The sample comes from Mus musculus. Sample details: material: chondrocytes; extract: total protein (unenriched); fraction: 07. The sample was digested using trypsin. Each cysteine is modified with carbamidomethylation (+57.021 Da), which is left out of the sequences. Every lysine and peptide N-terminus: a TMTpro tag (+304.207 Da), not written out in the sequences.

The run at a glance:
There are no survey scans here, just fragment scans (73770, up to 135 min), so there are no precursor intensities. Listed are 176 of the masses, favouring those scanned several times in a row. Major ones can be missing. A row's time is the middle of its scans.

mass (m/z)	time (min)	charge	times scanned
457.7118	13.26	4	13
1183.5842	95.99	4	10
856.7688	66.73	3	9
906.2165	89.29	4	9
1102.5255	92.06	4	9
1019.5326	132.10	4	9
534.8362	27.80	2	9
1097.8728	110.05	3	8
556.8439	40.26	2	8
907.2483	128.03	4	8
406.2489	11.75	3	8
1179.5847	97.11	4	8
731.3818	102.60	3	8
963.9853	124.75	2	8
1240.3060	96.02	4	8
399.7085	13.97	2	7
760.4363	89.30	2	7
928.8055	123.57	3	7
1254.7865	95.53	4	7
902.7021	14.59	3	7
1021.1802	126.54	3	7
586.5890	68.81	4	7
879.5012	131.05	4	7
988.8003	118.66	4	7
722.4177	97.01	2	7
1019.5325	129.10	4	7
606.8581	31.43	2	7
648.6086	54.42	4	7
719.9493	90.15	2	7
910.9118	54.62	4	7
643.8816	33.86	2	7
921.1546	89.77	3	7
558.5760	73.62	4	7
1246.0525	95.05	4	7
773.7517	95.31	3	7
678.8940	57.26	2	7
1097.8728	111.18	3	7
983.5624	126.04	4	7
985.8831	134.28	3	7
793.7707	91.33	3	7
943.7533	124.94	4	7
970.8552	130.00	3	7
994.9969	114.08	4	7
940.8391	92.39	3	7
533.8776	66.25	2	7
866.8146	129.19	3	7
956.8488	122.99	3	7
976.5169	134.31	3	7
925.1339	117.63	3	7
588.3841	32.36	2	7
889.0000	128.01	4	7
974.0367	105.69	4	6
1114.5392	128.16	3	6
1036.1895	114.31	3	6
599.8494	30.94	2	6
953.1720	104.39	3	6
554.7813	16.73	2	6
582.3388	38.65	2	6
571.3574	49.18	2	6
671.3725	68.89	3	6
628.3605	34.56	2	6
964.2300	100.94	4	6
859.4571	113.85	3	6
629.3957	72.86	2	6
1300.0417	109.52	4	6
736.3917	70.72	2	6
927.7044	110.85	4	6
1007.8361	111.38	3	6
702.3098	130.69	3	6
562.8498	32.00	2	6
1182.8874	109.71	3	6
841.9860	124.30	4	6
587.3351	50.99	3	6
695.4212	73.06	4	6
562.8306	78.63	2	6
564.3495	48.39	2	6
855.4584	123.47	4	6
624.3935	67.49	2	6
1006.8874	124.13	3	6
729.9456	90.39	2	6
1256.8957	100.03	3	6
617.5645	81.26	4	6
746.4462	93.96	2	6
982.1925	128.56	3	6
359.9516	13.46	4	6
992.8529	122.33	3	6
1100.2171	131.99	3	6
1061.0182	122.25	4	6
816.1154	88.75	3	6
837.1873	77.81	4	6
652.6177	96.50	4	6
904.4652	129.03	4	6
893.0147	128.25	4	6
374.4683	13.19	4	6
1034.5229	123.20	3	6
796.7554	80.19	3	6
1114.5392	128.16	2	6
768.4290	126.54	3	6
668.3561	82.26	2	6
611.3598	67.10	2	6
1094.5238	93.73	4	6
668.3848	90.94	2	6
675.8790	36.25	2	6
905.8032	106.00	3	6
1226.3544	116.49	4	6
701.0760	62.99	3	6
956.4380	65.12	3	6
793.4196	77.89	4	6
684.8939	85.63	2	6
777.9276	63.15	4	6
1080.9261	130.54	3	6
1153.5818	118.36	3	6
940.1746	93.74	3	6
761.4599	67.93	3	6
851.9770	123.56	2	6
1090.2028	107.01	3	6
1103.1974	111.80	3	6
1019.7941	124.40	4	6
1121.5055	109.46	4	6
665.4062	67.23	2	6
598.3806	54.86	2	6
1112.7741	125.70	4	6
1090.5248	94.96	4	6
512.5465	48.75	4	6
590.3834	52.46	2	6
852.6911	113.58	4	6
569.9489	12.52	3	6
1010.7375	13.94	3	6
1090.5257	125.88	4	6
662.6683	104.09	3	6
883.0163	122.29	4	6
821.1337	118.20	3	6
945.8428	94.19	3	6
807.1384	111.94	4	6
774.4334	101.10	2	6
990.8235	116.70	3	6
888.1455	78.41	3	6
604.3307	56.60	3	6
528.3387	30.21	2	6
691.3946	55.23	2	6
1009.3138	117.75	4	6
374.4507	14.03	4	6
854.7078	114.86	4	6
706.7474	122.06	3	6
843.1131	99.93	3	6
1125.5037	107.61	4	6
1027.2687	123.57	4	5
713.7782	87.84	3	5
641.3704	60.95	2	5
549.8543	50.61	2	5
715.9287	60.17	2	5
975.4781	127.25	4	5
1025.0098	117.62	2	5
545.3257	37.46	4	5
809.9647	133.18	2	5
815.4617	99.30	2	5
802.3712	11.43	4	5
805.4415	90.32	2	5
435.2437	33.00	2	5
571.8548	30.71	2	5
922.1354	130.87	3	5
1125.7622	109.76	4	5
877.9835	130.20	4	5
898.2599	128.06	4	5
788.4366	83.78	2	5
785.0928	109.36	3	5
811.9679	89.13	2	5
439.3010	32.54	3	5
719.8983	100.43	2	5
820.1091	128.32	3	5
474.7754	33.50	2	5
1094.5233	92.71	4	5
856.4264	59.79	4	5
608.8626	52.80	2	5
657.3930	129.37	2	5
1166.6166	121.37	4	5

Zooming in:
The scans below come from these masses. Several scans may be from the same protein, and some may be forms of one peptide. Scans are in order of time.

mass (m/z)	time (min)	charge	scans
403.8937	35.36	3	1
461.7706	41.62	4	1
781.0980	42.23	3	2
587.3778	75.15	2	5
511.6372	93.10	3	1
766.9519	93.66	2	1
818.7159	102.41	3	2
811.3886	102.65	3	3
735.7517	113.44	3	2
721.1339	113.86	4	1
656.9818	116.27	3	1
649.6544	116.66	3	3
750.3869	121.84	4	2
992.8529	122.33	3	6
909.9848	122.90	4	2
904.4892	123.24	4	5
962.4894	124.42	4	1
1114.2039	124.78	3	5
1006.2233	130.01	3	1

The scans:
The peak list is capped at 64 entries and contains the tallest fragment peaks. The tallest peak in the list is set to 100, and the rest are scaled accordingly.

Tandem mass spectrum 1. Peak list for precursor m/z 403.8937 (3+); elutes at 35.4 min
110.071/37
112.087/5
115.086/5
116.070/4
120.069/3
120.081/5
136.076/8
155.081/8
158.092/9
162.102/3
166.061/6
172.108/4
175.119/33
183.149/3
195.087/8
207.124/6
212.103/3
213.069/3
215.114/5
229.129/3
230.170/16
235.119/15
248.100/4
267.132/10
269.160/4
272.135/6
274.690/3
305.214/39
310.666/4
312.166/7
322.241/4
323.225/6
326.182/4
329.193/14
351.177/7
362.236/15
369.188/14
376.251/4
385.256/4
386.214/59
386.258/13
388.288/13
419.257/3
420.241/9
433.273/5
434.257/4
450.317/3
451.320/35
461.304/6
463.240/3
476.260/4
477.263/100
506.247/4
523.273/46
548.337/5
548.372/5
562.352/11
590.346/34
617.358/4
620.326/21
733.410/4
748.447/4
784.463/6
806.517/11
Putative peptide: GDLPHGPGR - high
Fragment ions:
110.071 → imm(H)
112.087 → imm(R-NH3)
155.081 → GP internal
158.092 → y1-NH3
175.119 → y1
195.087 → HG internal
207.124 → PH-CO internal
212.103 → GPG internal
215.114 → y2-NH3
235.119 → PH internal
305.214 → tag ion
310.666 → y6²⁺
312.166 → y3-NH3
329.193 → y3
362.236 → b1
369.188 → y4-NH3
386.214 → y4
477.263 → b2
506.247 → y5-NH3
523.273 → y5
562.352 → a3
590.346 → b3
620.326 → y6
733.410 → y7

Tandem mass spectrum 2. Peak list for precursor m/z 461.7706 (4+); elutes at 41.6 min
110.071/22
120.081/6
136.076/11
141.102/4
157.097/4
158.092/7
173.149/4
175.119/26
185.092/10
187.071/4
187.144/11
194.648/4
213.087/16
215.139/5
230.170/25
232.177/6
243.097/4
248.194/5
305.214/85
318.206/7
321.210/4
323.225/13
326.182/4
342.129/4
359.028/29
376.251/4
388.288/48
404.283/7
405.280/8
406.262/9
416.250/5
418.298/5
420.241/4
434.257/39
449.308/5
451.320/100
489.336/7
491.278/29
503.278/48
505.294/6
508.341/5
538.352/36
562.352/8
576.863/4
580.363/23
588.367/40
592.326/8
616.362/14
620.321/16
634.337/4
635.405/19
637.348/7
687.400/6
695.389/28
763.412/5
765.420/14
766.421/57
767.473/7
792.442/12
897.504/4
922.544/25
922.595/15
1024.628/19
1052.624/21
Putative peptide: EGEKPDEK - high
Fragment ions:
305.214 → tag ion
342.129 → PDE internal
406.262 → a1
434.257 → b1
451.320 → y1
491.278 → b2
562.352 → y2-H2O
580.363 → y2
592.326 → a3
620.321 → b3
695.389 → y3
792.442 → y4
1024.628 → a4
1052.624 → b4

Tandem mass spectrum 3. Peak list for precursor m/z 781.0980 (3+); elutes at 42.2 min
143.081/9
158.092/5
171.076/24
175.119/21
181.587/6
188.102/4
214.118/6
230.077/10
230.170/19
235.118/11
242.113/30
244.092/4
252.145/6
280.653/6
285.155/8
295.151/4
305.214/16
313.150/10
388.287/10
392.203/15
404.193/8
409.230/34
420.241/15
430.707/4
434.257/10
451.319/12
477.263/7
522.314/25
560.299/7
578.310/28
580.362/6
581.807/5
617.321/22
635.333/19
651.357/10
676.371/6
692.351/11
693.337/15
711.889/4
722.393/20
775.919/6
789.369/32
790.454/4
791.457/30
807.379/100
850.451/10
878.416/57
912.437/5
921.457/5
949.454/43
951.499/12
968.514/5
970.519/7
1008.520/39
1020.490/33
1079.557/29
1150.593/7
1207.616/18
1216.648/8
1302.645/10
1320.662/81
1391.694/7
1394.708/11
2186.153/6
Putative peptide: ESGDKPEAQKPNE - fairly high
Fragment ions:
244.092 → y2-H2O
305.214 → tag ion
434.257 → b1
560.299 → y7²⁺
578.310 → b3
676.371 → b7²⁺
693.337 → b4
711.889 → b8²⁺
775.919 → b9²⁺
791.457 → y4
1216.648 → y8

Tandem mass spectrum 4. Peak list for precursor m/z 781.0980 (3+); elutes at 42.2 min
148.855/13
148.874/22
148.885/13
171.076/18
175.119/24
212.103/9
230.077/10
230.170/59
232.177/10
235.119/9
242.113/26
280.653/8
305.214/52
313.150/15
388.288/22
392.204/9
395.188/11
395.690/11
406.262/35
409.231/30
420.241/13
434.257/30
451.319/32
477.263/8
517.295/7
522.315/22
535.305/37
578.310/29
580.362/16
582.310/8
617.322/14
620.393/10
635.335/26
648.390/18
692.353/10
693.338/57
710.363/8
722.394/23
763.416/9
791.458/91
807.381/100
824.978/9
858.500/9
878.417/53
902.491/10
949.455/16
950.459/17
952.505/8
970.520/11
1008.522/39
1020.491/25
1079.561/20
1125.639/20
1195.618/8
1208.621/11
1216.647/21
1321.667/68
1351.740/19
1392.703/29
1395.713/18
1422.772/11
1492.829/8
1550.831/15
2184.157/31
The same precursor as scan 3 and at about the same time. Recurring here: that scan's b1, b3, b4, y4 and y8.
Putative peptide: ESGDKPEAQKPNE - fairly high
Fragment ions:
305.214 → tag ion
406.262 → a1
434.257 → b1
578.310 → b3
693.338 → b4
791.458 → y4
824.978 → y9²⁺
858.500 → PEAQK internal
902.491 → y5-NH3
1125.639 → b5
1216.647 → y8
1351.740 → b7
1422.772 → b8
1550.831 → b9

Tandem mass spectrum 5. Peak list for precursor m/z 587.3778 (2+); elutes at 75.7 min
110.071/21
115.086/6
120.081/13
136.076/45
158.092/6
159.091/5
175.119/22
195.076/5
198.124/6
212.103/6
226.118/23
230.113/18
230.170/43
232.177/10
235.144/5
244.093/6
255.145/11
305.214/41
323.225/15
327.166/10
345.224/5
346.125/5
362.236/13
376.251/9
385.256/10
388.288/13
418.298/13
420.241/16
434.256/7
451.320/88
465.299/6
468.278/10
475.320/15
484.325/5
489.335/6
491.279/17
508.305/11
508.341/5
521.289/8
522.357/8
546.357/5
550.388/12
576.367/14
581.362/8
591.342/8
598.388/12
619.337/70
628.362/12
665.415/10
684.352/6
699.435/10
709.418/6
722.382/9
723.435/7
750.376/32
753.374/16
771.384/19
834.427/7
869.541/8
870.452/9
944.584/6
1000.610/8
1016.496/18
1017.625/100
Putative peptide: none found

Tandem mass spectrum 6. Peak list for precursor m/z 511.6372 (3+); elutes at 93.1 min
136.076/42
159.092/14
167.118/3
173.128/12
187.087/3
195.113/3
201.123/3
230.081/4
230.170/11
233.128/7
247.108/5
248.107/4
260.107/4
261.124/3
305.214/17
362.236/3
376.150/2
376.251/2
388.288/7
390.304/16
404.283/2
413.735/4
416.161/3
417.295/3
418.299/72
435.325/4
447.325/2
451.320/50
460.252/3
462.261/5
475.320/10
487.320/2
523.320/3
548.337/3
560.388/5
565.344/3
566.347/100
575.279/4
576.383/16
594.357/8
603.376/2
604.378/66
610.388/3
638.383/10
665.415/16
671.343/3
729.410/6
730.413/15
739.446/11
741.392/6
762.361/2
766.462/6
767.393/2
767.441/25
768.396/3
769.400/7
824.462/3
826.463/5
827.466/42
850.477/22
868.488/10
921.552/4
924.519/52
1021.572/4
Putative peptide: LWYTVDK - high
Fragment ions:
136.076 → imm(Y)
159.092 → imm(W)
173.128 → TV-CO internal
201.123 → TV internal
305.214 → tag ion
390.304 → a1
418.299 → b1
451.320 → y1
548.337 → y2-H2O
566.347 → y2
576.383 → a2
604.378 → b2
665.415 → y3
739.446 → a3
766.462 → y4
767.441 → b3
850.477 → b4-H2O
868.488 → b4

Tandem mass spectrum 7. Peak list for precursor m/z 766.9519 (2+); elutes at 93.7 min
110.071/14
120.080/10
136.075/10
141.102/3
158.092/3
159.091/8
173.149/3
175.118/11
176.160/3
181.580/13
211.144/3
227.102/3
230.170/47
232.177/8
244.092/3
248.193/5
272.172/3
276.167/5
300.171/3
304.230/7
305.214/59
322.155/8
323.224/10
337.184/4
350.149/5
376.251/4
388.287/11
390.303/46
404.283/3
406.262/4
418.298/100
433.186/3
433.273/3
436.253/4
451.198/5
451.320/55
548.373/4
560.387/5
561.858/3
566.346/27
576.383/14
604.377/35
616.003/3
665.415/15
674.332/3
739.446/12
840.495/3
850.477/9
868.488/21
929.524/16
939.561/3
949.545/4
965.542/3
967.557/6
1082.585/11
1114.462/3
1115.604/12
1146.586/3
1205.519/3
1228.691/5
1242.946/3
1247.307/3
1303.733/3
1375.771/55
Same neutral mass as scan 6, in a different charge state. Recurring here: that scan's b1, b2, b4, y1, y2 and y3.
Putative peptide: LWYTVDK - high
Fragment ions:
136.075 → imm(Y)
159.091 → imm(W)
305.214 → tag ion
322.155 → WY-CO internal
350.149 → WY internal
390.303 → a1
418.298 → b1
433.186 → WYT-H2O internal
451.198 → WYT internal
451.320 → y1
566.346 → y2
576.383 → a2
604.377 → b2
665.415 → y3
739.446 → a3
840.495 → a4
850.477 → b4-H2O
868.488 → b4
929.524 → y5
939.561 → a5
949.545 → b5-H2O
967.557 → b5
1082.585 → b6
1115.604 → y6

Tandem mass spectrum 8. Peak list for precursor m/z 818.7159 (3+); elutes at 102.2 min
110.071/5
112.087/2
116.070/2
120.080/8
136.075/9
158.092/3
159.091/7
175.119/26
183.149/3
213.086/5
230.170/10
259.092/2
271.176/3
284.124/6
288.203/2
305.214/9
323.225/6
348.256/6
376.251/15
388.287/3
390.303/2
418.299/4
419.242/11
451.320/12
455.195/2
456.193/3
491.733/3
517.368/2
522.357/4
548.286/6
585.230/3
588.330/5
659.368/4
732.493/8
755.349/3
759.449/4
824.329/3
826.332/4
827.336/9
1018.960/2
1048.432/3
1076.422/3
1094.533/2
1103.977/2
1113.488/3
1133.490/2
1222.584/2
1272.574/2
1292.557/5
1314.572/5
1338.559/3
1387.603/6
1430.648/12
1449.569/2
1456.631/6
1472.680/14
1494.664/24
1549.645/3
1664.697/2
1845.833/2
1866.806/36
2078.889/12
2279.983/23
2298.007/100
Putative peptide: APDAWDYSQGFVNEEMIR with a sodium ion in place of a proton (+21.982 Da) (unlocalised) - fairly high
Fragment ions:
112.087 → imm(R-NH3)
120.080 → imm(F)
136.075 → imm(Y)
158.092 → y1-NH3
159.091 → imm(W)
175.119 → y1
271.176 → y2-NH3
284.124 → PDA internal
288.203 → y2
305.214 → tag ion
348.256 → a1
376.251 → b1
419.242 → y3
548.286 → y4
588.330 → b3
659.368 → b4
1094.533 → y9
1222.584 → y10
1472.680 → y12
1866.806 → y15
2078.889 → y17

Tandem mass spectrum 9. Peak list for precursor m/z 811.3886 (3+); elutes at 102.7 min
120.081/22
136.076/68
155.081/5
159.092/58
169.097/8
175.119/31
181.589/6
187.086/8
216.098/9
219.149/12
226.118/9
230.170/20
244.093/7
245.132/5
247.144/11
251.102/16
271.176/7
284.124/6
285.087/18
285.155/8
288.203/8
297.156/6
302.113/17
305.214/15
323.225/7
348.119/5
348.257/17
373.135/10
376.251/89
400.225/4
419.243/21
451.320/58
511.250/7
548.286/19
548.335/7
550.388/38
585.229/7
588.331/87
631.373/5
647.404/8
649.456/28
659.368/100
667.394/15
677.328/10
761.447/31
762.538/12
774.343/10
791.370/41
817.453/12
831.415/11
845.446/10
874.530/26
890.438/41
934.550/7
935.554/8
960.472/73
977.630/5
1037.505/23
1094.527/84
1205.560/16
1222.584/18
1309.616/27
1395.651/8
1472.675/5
Against scan 8, the neutral mass is about 21.98 Da lighter. Recurring here: scan 8's b4, y1, y2, y3, y4, y9, y10 and y12.
Putative peptide: APDAWDYSQGFVNEEMIR - high
Fragment ions:
120.081 → imm(F)
136.076 → imm(Y)
159.092 → imm(W)
175.119 → y1
216.098 → SQ internal
219.149 → FV-CO internal
244.093 → NE internal
245.132 → MI internal
247.144 → FV internal
251.102 → YS internal
271.176 → y2-NH3
284.124 → PDA internal
288.203 → y2
302.113 → WD internal
305.214 → tag ion
348.257 → a1
373.135 → NEE internal
376.251 → b1
419.243 → y3
548.286 → y4
585.229 → PDAWD internal
588.331 → b3
631.373 → a4
659.368 → b4
677.328 → y5
774.343 → y6-NH3
791.370 → y6
817.453 → a5
845.446 → b5
890.438 → y7
960.472 → b6
1037.505 → y8
1094.527 → y9
1205.560 → y10-NH3
1222.584 → y10
1309.616 → y11
1395.651 → b10
1472.675 → y12

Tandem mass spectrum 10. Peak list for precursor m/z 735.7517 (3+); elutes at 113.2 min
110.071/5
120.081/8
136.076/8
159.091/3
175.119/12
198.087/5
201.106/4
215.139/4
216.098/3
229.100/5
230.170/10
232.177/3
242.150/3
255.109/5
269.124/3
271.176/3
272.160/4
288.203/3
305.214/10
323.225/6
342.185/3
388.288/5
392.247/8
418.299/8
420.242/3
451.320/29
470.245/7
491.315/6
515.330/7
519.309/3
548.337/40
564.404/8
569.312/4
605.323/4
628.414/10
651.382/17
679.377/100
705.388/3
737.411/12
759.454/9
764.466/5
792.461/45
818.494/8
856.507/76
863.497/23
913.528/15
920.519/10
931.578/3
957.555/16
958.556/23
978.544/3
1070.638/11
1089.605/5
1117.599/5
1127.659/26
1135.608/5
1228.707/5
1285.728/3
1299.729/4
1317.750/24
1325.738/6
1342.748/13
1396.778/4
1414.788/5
Putative peptide: SVGMIAGGTGITPMLQVIR - high
Fragment ions:
175.119 → y1
198.087 → GGT-H2O internal
201.106 → PM-CO internal
215.139 → IT internal
216.098 → GGT internal
229.100 → PM internal
242.150 → LQ internal
271.176 → y2-NH3
272.160 → TGI internal
288.203 → y2
305.214 → tag ion
342.185 → PML internal
392.247 → b1
420.242 → y7-NH3²⁺
470.245 → PMLQ internal
491.315 → b2
515.330 → y4
548.337 → b3
569.312 → PMLQV internal
628.414 → y5
651.382 → a4
679.377 → b4
759.454 → y6
764.466 → a5
792.461 → b5
856.507 → y7
863.497 → b6
920.519 → b7
957.555 → y8
1070.638 → y9
1117.599 → b10-H2O
1127.659 → y10
1135.608 → b10
1228.707 → y11
1285.728 → y12
1342.748 → y13

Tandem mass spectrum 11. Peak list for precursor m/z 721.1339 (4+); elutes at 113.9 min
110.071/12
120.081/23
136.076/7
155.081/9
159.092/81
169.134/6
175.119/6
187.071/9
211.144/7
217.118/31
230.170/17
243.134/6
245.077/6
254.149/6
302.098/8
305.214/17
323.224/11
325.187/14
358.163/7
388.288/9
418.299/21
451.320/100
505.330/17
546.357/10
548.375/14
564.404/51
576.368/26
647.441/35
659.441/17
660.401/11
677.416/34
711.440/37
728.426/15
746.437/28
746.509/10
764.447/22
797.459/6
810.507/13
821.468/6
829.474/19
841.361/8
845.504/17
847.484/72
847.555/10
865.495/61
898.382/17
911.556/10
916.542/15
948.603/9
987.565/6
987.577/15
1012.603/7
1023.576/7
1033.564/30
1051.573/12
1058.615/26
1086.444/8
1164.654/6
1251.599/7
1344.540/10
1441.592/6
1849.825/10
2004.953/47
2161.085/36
Putative peptide: LSATSTWLEDEGFGATTVM(ox)LK - high
Fragment ions:
120.081 → imm(F)
159.092 → imm(W)
187.071 → EG internal
243.134 → LE internal
245.077 → ED internal
302.098 → DEG internal
305.214 → tag ion
358.163 → LED internal
418.299 → b1
451.320 → y1
505.330 → b2
548.375 → a3
564.404 → y2
576.368 → b3
647.441 → y3-CH4SO
677.416 → b4
711.440 → y3
746.437 → b5-H2O
746.509 → y4-CH4SO
764.447 → b5
810.507 → y4
847.484 → b6-H2O
847.555 → y5-CH4SO
865.495 → b6
911.556 → y5
948.603 → y6-CH4SO
1012.603 → y6
1023.576 → a7
1033.564 → b7-H2O
1051.573 → b7
1164.654 → b8

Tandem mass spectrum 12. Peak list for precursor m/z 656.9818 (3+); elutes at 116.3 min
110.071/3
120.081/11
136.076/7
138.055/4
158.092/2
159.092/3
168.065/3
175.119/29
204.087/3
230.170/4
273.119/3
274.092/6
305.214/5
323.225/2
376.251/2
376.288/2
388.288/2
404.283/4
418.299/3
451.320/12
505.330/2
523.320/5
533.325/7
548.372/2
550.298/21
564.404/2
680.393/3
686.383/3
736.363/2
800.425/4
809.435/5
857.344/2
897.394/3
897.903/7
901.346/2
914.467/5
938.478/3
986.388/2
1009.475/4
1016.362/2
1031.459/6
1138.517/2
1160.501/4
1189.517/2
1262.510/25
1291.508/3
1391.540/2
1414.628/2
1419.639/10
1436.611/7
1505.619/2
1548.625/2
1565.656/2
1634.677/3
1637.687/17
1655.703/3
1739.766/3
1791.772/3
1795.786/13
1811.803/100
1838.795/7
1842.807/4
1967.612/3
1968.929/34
Putative peptide: VEFEELCADLFDR and a sodium ion in place of a proton (+21.982 Da), position not fixed by the fragments - fairly high
Fragment ions:
120.081 → imm(F)
158.092 → y1-NH3
175.119 → y1
273.119 → y2-NH3
305.214 → tag ion
376.288 → a1
404.283 → b1
505.330 → a2
533.325 → b2
550.298 → y4
680.393 → b3
736.363 → y6
809.435 → b4
1009.475 → y8
1160.501 → y9
1419.639 → b9
1436.611 → y11
1548.625 → y12-NH3
1565.656 → y12
1968.929 → parent

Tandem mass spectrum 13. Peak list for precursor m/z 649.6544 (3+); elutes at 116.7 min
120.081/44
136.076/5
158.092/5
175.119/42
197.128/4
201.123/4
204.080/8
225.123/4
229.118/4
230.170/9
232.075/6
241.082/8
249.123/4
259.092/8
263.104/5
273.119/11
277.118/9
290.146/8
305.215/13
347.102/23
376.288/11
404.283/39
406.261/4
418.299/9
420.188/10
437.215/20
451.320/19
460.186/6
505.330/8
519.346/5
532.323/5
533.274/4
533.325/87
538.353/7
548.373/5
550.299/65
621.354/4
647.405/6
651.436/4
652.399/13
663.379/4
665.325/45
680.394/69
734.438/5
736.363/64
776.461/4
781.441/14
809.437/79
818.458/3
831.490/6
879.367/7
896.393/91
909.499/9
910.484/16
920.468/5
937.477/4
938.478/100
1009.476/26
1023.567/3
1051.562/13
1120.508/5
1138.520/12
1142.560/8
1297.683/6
Relative to scan 12, this peptide measures about 21.98 Da lighter. Recurring here: that scan's b1, b2, b3, b4, y1, y4, y6 and y8. Moved by the same mass: scan 12's y9 to 1138.520.
Putative peptide: VEFEELCADLFDR - high
Fragment ions:
120.081 → imm(F)
158.092 → y1-NH3
175.119 → y1
201.123 → DL-CO internal
204.080 → CA-CO internal
229.118 → DL internal
232.075 → CA internal
241.082 → EE-H2O internal
249.123 → EF-CO internal
259.092 → EE internal
263.104 → FD internal
273.119 → y2-NH3
277.118 → EF internal
290.146 → y2
305.215 → tag ion
347.102 → CAD internal
376.288 → a1
404.283 → b1
420.188 → y3-NH3
437.215 → y3
460.186 → LCAD internal
505.330 → a2
533.274 → y4-NH3
533.325 → b2
550.299 → y4
652.399 → a3
665.325 → y5
680.394 → b3
736.363 → y6
781.441 → a4
809.437 → b4
879.367 → y7-NH3
896.393 → y7
910.484 → a5
920.468 → b5-H2O
938.478 → b5
1009.476 → y8
1023.567 → a6
1051.562 → b6
1120.508 → y9-H2O
1138.520 → y9

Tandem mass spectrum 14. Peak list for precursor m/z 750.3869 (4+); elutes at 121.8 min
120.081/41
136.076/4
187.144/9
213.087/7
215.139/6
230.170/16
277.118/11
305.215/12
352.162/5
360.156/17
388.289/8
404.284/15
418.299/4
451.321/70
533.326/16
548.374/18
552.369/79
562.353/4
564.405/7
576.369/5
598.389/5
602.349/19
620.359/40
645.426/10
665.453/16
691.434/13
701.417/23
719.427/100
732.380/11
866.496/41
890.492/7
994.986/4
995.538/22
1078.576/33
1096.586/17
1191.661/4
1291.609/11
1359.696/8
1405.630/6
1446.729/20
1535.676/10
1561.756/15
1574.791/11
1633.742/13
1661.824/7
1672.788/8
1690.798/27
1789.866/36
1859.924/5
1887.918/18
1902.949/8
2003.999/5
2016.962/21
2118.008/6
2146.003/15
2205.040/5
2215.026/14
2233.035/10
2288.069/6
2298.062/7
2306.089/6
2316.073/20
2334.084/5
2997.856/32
Putative peptide: VESVFETLVEDSPEEESTLTK with a sodium ion in place of a proton (+21.982 Da); the site is not settled - fairly high
Fragment ions:
120.081 → imm(F)
187.144 → TL-CO internal
215.139 → TL internal
277.118 → FE internal
305.215 → tag ion
404.284 → b1
451.321 → y1
533.326 → b2
552.369 → y2
602.349 → b3-H2O
620.359 → b3
665.453 → y3
691.434 → a4
701.417 → b4-H2O
719.427 → b4
866.496 → b5
995.538 → b6
1078.576 → b7-H2O
1096.586 → b7
1191.661 → b8-H2O
1561.756 → y11
1574.791 → b11
1661.824 → b12
1672.788 → y12-H2O
1690.798 → y12
1789.866 → y13
1859.924 → a14
1887.918 → b14
1902.949 → y14
2003.999 → y15
2016.962 → b15
2118.008 → a16
2146.003 → b16
2205.040 → a17
2215.026 → b17-H2O
2233.035 → b17
2306.089 → a18
2316.073 → b18-H2O
2334.084 → b18

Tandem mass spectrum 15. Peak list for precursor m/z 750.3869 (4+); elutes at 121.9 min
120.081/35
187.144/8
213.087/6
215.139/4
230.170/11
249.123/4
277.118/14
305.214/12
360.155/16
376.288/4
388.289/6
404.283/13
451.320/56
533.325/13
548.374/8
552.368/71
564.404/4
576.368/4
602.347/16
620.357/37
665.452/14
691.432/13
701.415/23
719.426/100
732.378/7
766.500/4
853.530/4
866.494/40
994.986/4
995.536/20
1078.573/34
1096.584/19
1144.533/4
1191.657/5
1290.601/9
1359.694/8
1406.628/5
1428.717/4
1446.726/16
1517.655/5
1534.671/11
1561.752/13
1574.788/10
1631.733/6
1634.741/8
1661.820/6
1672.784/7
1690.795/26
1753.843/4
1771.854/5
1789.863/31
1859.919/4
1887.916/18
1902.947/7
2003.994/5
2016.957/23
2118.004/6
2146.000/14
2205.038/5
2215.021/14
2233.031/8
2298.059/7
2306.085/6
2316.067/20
The same precursor as scan 14 and at about the same time. A modification may sit on another residue here, which would move the fragments between the two sites. Shared peaks include that scan's y1, y2, y3, y11, y12, y13, y14 and y15.
Putative peptide: VESVFETLVEDSPEEESTLTK, carrying a sodium ion in place of a proton (+21.982 Da) at an undetermined site - fairly high
Fragment ions:
120.081 → imm(F)
187.144 → TL-CO internal
215.139 → TL internal
249.123 → FE-CO internal
277.118 → FE internal
305.214 → tag ion
376.288 → a1
404.283 → b1
451.320 → y1
533.325 → b2
552.368 → y2
602.347 → b3-H2O
620.357 → b3
665.452 → y3
691.432 → a4
701.415 → b4-H2O
719.426 → b4
766.500 → y4
853.530 → y5
866.494 → b5
995.536 → b6
1078.573 → b7-H2O
1096.584 → b7
1191.657 → b8-H2O
1359.694 → y9
1428.717 → y10-H2O
1446.726 → y10
1561.752 → y11
1672.784 → y12-H2O
1690.795 → y12
1771.854 → y13-H2O
1789.863 → y13
1859.919 → a14
1887.916 → b14
1902.947 → y14
2003.994 → y15
2016.957 → b15
2118.004 → a16
2146.000 → b16
2205.038 → a17
2215.021 → b17-H2O
2233.031 → b17
2316.067 → b18-H2O

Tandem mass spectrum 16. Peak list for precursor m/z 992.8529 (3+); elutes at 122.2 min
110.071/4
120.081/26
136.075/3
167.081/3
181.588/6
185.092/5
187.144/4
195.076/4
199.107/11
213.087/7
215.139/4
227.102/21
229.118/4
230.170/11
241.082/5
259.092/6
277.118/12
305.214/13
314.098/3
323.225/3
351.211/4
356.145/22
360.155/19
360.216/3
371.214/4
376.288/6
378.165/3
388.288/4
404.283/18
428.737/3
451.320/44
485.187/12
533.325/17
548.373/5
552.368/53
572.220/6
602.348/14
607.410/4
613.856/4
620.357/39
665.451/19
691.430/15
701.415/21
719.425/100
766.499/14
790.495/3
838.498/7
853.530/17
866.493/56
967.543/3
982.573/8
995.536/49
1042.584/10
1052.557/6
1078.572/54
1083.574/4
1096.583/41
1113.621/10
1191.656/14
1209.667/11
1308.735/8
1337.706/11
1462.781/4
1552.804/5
Against scan 14, the neutral mass is about 21.98 Da lighter. Shared peaks include scan 14's b3, b4, b5, b6, b7, y1, y2 and y3. Moved by the same mass: scan 14's b11 to 1552.804.
Putative peptide: VESVFETLVEDSPEEESTLTK - high
Fragment ions:
120.081 → imm(F)
167.081 → SP-H2O internal
185.092 → SP internal
187.144 → TL-CO internal
199.107 → PE-CO internal
215.139 → TL internal
227.102 → PE internal
229.118 → VE internal
241.082 → EE-H2O internal
259.092 → EE internal
277.118 → FE internal
305.214 → tag ion
356.145 → PEE internal
360.155 → FET-H2O internal
376.288 → a1
378.165 → FET internal
404.283 → b1
451.320 → y1
485.187 → PEEE internal
533.325 → b2
552.368 → y2
572.220 → PEEES internal
602.348 → b3-H2O
620.357 → b3
665.451 → y3
691.430 → a4
701.415 → b4-H2O
719.425 → b4
766.499 → y4
838.498 → a5
853.530 → y5
866.493 → b5
967.543 → a6
982.573 → y6
995.536 → b6
1078.572 → b7-H2O
1096.583 → b7
1191.656 → b8-H2O
1209.667 → b8
1308.735 → b9
1337.706 → y9
1552.804 → b11

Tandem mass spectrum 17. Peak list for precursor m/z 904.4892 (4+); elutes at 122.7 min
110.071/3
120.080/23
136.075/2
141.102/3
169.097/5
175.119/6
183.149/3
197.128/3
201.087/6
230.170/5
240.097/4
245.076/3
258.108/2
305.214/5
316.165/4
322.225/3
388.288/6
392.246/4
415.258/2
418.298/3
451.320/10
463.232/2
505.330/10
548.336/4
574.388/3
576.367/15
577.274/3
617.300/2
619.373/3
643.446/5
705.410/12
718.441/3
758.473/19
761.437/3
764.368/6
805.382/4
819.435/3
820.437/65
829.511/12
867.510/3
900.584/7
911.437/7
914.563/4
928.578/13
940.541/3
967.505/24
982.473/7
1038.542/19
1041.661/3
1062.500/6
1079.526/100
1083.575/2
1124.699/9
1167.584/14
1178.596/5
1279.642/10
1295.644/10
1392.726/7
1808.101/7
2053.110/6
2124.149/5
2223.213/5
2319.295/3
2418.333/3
Putative peptide: SLAEDFAEQPIKDAVITVPAFFNQAER - high
Fragment ions:
120.080 → imm(F)
141.102 → PA-CO internal
169.097 → PA internal
175.119 → y1
197.128 → VP internal
201.087 → AE internal
240.097 → EQ-H2O internal
245.076 → ED internal
258.108 → EQ internal
305.214 → tag ion
316.165 → PAF internal
392.246 → b1
463.232 → PAFF internal
505.330 → b2
548.336 → KD internal
576.367 → b3
577.274 → PAFFN internal
617.300 → y5
619.373 → KDA internal
643.446 → PIK internal
705.410 → b4
718.441 → KDAV internal
758.473 → PIKD internal
764.368 → y6
820.437 → b5
829.511 → PIKDA internal
911.437 → y7
928.578 → PIKDAV internal
967.505 → b6
982.473 → y8
1038.542 → b7
1062.500 → y9-NH3
1079.526 → y9
1167.584 → b8
1178.596 → y10
1279.642 → y11
1295.644 → b9
1392.726 → y12
2053.110 → b13
2124.149 → b14
2223.213 → b15

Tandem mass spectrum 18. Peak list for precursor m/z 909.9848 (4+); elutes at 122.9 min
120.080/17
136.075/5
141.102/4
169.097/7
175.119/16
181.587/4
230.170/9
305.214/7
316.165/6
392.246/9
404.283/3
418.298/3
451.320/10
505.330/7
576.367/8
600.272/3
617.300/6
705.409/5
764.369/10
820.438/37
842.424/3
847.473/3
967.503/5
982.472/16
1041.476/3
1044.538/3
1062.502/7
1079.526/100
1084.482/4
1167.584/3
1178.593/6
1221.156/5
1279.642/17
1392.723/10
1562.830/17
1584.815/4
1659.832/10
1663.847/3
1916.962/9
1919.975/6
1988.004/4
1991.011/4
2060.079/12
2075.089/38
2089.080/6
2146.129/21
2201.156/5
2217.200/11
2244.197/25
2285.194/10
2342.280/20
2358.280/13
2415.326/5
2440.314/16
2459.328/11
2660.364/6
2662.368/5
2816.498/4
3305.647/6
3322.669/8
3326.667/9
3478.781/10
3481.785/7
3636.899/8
Relative to scan 17, the neutral mass is about 21.98 Da heavier. The peaks in common include that scan's b8, y1, y5, y6, y8, y9, y10 and y11. Shifted by that mass: that scan's b13 to 2075.089, b14 to 2146.129.
Putative peptide: SLAEDFAEQPIKDAVITVPAFFNQAER plus a sodium ion in place of a proton (+21.982 Da), site not determined - fairly high
Fragment ions:
120.080 → imm(F)
141.102 → PA-CO internal
169.097 → PA internal
175.119 → y1
305.214 → tag ion
316.165 → PAF internal
392.246 → b1
505.330 → b2
576.367 → b3
600.272 → y5-NH3
617.300 → y5
705.409 → b4
764.369 → y6
820.438 → b5
967.503 → b6
982.472 → y8
1062.502 → y9-NH3
1079.526 → y9
1167.584 → b8
1178.593 → y10
1221.156 → b17-H2O²⁺
1279.642 → y11
1562.830 → y14
2075.089 → b13
2146.129 → b14
2342.280 → y18
2358.280 → b16
2459.328 → b17
3636.899 → parent

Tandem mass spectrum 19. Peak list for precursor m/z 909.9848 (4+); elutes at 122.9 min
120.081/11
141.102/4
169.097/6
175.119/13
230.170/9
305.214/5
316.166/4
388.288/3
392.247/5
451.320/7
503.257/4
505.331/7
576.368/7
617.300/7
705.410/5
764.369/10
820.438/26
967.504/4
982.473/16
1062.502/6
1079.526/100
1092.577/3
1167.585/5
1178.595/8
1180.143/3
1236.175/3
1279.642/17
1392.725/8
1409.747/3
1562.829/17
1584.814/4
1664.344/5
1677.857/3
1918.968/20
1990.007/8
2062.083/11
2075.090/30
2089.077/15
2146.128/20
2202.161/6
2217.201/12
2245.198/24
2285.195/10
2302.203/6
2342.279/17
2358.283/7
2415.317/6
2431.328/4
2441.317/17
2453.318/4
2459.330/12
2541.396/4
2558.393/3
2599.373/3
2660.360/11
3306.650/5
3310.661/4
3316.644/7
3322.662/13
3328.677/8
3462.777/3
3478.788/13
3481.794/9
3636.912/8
Same precursor as scan 18 and at about the same time. Shared peaks include scan 18's y5, y6, y8, y9, y10, y11, y14 and y18.
Putative peptide: SLAEDFAEQPIKDAVITVPAFFNQAER with a sodium ion in place of a proton (+21.982 Da); the site is not settled - fairly high
Fragment ions:
120.081 → imm(F)
141.102 → PA-CO internal
169.097 → PA internal
175.119 → y1
305.214 → tag ion
316.166 → PAF internal
392.247 → b1
503.257 → y4
505.331 → b2
576.368 → b3
617.300 → y5
705.410 → b4
764.369 → y6
820.438 → b5
967.504 → b6
982.473 → y8
1062.502 → y9-NH3
1079.526 → y9
1167.585 → b8
1178.595 → y10
1279.642 → y11
1392.725 → y12
1562.829 → y14
2075.090 → b13
2146.128 → b14
2217.201 → a15
2245.198 → b15
2342.279 → y18
2358.283 → b16
2431.328 → a17
2441.317 → b17-H2O
2453.318 → y19-NH3
2459.330 → b17
2558.393 → b18
2599.373 → y20
3462.777 → b26
3636.912 → parent

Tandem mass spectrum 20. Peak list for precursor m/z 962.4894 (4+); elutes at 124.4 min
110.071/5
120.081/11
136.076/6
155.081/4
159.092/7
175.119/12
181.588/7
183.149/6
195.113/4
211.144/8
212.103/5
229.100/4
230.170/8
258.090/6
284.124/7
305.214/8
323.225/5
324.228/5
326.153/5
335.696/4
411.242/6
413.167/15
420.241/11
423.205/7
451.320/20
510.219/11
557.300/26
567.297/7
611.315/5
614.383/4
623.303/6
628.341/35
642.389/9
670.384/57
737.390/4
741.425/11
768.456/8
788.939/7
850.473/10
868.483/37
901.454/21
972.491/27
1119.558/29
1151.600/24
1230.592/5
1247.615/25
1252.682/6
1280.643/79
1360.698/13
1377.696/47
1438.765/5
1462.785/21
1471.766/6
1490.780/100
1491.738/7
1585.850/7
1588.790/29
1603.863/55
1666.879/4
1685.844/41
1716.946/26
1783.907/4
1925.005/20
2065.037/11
Putative peptide: DHLPTPGEEPLILMCGPPPMIQFACLPNLER - high
Fragment ions:
110.071 → imm(H)
120.081 → imm(F)
155.081 → PG internal
175.119 → y1
183.149 → LP-CO internal
195.113 → PP internal
211.144 → LP internal
212.103 → PN internal
229.100 → PM internal
284.124 → PGE internal
305.214 → tag ion
324.228 → PLI internal
326.153 → PPM internal
335.696 → b3²⁺
413.167 → PGEE internal
420.241 → b1
423.205 → PPPM internal
510.219 → PGEEP internal
557.300 → b2
567.297 → b8-H2O²⁺
611.315 → y5-NH3
623.303 → PGEEPL internal
628.341 → y5
642.389 → a3
670.384 → b3
741.425 → y6
850.473 → b5-H2O
868.483 → b5
901.454 → y7
972.491 → y8
1119.558 → y9
1151.600 → b8
1230.592 → y10-NH3
1247.615 → y10
1280.643 → b9
1360.698 → y11
1377.696 → b10
1462.785 → a11
1490.780 → b11
1491.738 → y12
1585.850 → b12-H2O
1588.790 → y13
1603.863 → b12
1685.844 → y14
1716.946 → b13
2065.037 → b16

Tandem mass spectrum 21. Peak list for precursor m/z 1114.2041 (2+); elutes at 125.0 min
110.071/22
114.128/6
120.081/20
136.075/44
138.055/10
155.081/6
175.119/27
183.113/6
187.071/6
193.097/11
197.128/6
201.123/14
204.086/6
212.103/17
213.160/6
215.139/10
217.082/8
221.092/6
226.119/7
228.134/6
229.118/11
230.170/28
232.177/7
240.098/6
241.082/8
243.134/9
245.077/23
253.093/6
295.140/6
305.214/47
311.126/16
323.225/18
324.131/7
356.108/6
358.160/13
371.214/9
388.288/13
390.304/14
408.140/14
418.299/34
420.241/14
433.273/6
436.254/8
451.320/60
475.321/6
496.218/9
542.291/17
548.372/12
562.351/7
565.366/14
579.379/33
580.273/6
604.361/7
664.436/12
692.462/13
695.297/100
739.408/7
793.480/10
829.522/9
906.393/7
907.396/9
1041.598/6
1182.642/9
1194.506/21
Putative peptide: unassigned

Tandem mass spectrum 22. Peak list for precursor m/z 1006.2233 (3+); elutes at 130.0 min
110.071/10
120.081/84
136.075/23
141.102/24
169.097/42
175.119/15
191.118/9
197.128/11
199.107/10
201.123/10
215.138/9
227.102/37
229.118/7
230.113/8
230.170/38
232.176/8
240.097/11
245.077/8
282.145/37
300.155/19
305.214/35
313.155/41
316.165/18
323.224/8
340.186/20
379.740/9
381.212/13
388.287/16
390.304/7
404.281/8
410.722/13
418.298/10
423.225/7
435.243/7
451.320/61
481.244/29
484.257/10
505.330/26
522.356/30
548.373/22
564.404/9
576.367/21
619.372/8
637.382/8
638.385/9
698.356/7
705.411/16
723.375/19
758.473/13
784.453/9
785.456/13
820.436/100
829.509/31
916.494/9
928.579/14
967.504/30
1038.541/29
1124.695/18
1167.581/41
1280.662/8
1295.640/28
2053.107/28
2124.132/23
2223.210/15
Relative to scan 17, the neutral mass is about 598.28 Da lighter. The peaks in common include that scan's b5, b6, b7, b8, b9, b13, b14 and b15. Shifted by that mass: scan 17's y7 to 313.155 (y2 here), y9 to 481.244 (y4 here).
Putative peptide: SLAEDFAEQPIKDAVITVPAFF - high
Fragment ions:
120.081 → imm(F)
141.102 → PA-CO internal
169.097 → PA internal
197.128 → VP internal
201.123 → TV internal
215.138 → IT internal
245.077 → ED internal
305.214 → tag ion
313.155 → y2
316.165 → PAF internal
481.244 → y4
505.330 → b2
548.373 → a3
576.367 → b3
619.372 → KDA internal
705.411 → b4
758.473 → PIKD internal
820.436 → b5
829.509 → PIKDA internal
928.579 → PIKDAV internal
967.504 → b6
1038.541 → b7
1167.581 → b8
1295.640 → b9
2053.107 → b13
2124.132 → b14
2223.210 → b15

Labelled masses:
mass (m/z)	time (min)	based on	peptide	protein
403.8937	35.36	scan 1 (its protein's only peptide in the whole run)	GDLPHGPGR	Gas1 (rests on one peptide)
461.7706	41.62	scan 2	EGEKPDEK	Hyou1
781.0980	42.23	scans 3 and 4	ESGDKPEAQKPNE	Hyou1
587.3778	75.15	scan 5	unassigned	-
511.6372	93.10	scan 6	LWYTVDK	Cyb5r3
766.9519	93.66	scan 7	LWYTVDK	Cyb5r3
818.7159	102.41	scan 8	APDAWDYSQGFVNEEMIR plus a sodium ion in place of a proton (+21.982 Da), site not determined	Cyb5r3
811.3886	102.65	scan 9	APDAWDYSQGFVNEEMIR	Cyb5r3
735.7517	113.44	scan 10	SVGMIAGGTGITPMLQVIR	Cyb5r3
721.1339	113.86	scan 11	LSATSTWLEDEGFGATTVM(ox)LK	Hyou1
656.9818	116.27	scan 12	VEFEELCADLFDR + a sodium ion in place of a proton (+21.982 Da) (site open)	Hyou1
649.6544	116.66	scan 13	VEFEELCADLFDR	Hyou1
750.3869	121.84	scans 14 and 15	VESVFETLVEDSPEEESTLTK, carrying a sodium ion in place of a proton (+21.982 Da) at an undetermined site	Hyou1
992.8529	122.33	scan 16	VESVFETLVEDSPEEESTLTK	Hyou1
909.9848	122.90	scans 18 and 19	SLAEDFAEQPIKDAVITVPAFFNQAER and a sodium ion in place of a proton (+21.982 Da), position not fixed by the fragments	Hyou1
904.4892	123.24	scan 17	SLAEDFAEQPIKDAVITVPAFFNQAER	Hyou1
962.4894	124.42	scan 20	DHLPTPGEEPLILMCGPPPMIQFACLPNLER	Cyb5r3
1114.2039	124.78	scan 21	unassigned	-
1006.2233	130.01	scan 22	SLAEDFAEQPIKDAVITVPAFF	Hyou1

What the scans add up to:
- Scans 2, 3, 4, 11, 12, 13, 14, 15, 16, 17, 18, 19 and 22: 7 peptides of Hypoxia up-regulated protein 1 (Hyou1, Q9JKR6). These scans cover residues 159-185, 346-358, 556-576, 648-668 and 775-795 of its 999 residues.
- Scans 6, 7, 8, 9, 10 and 20: 4 peptides of NADH-cytochrome b5 reductase 3 (Cyb5r3, Q9DCN2). These scans cover residues 174-192 and 235-290 of its 301 residues.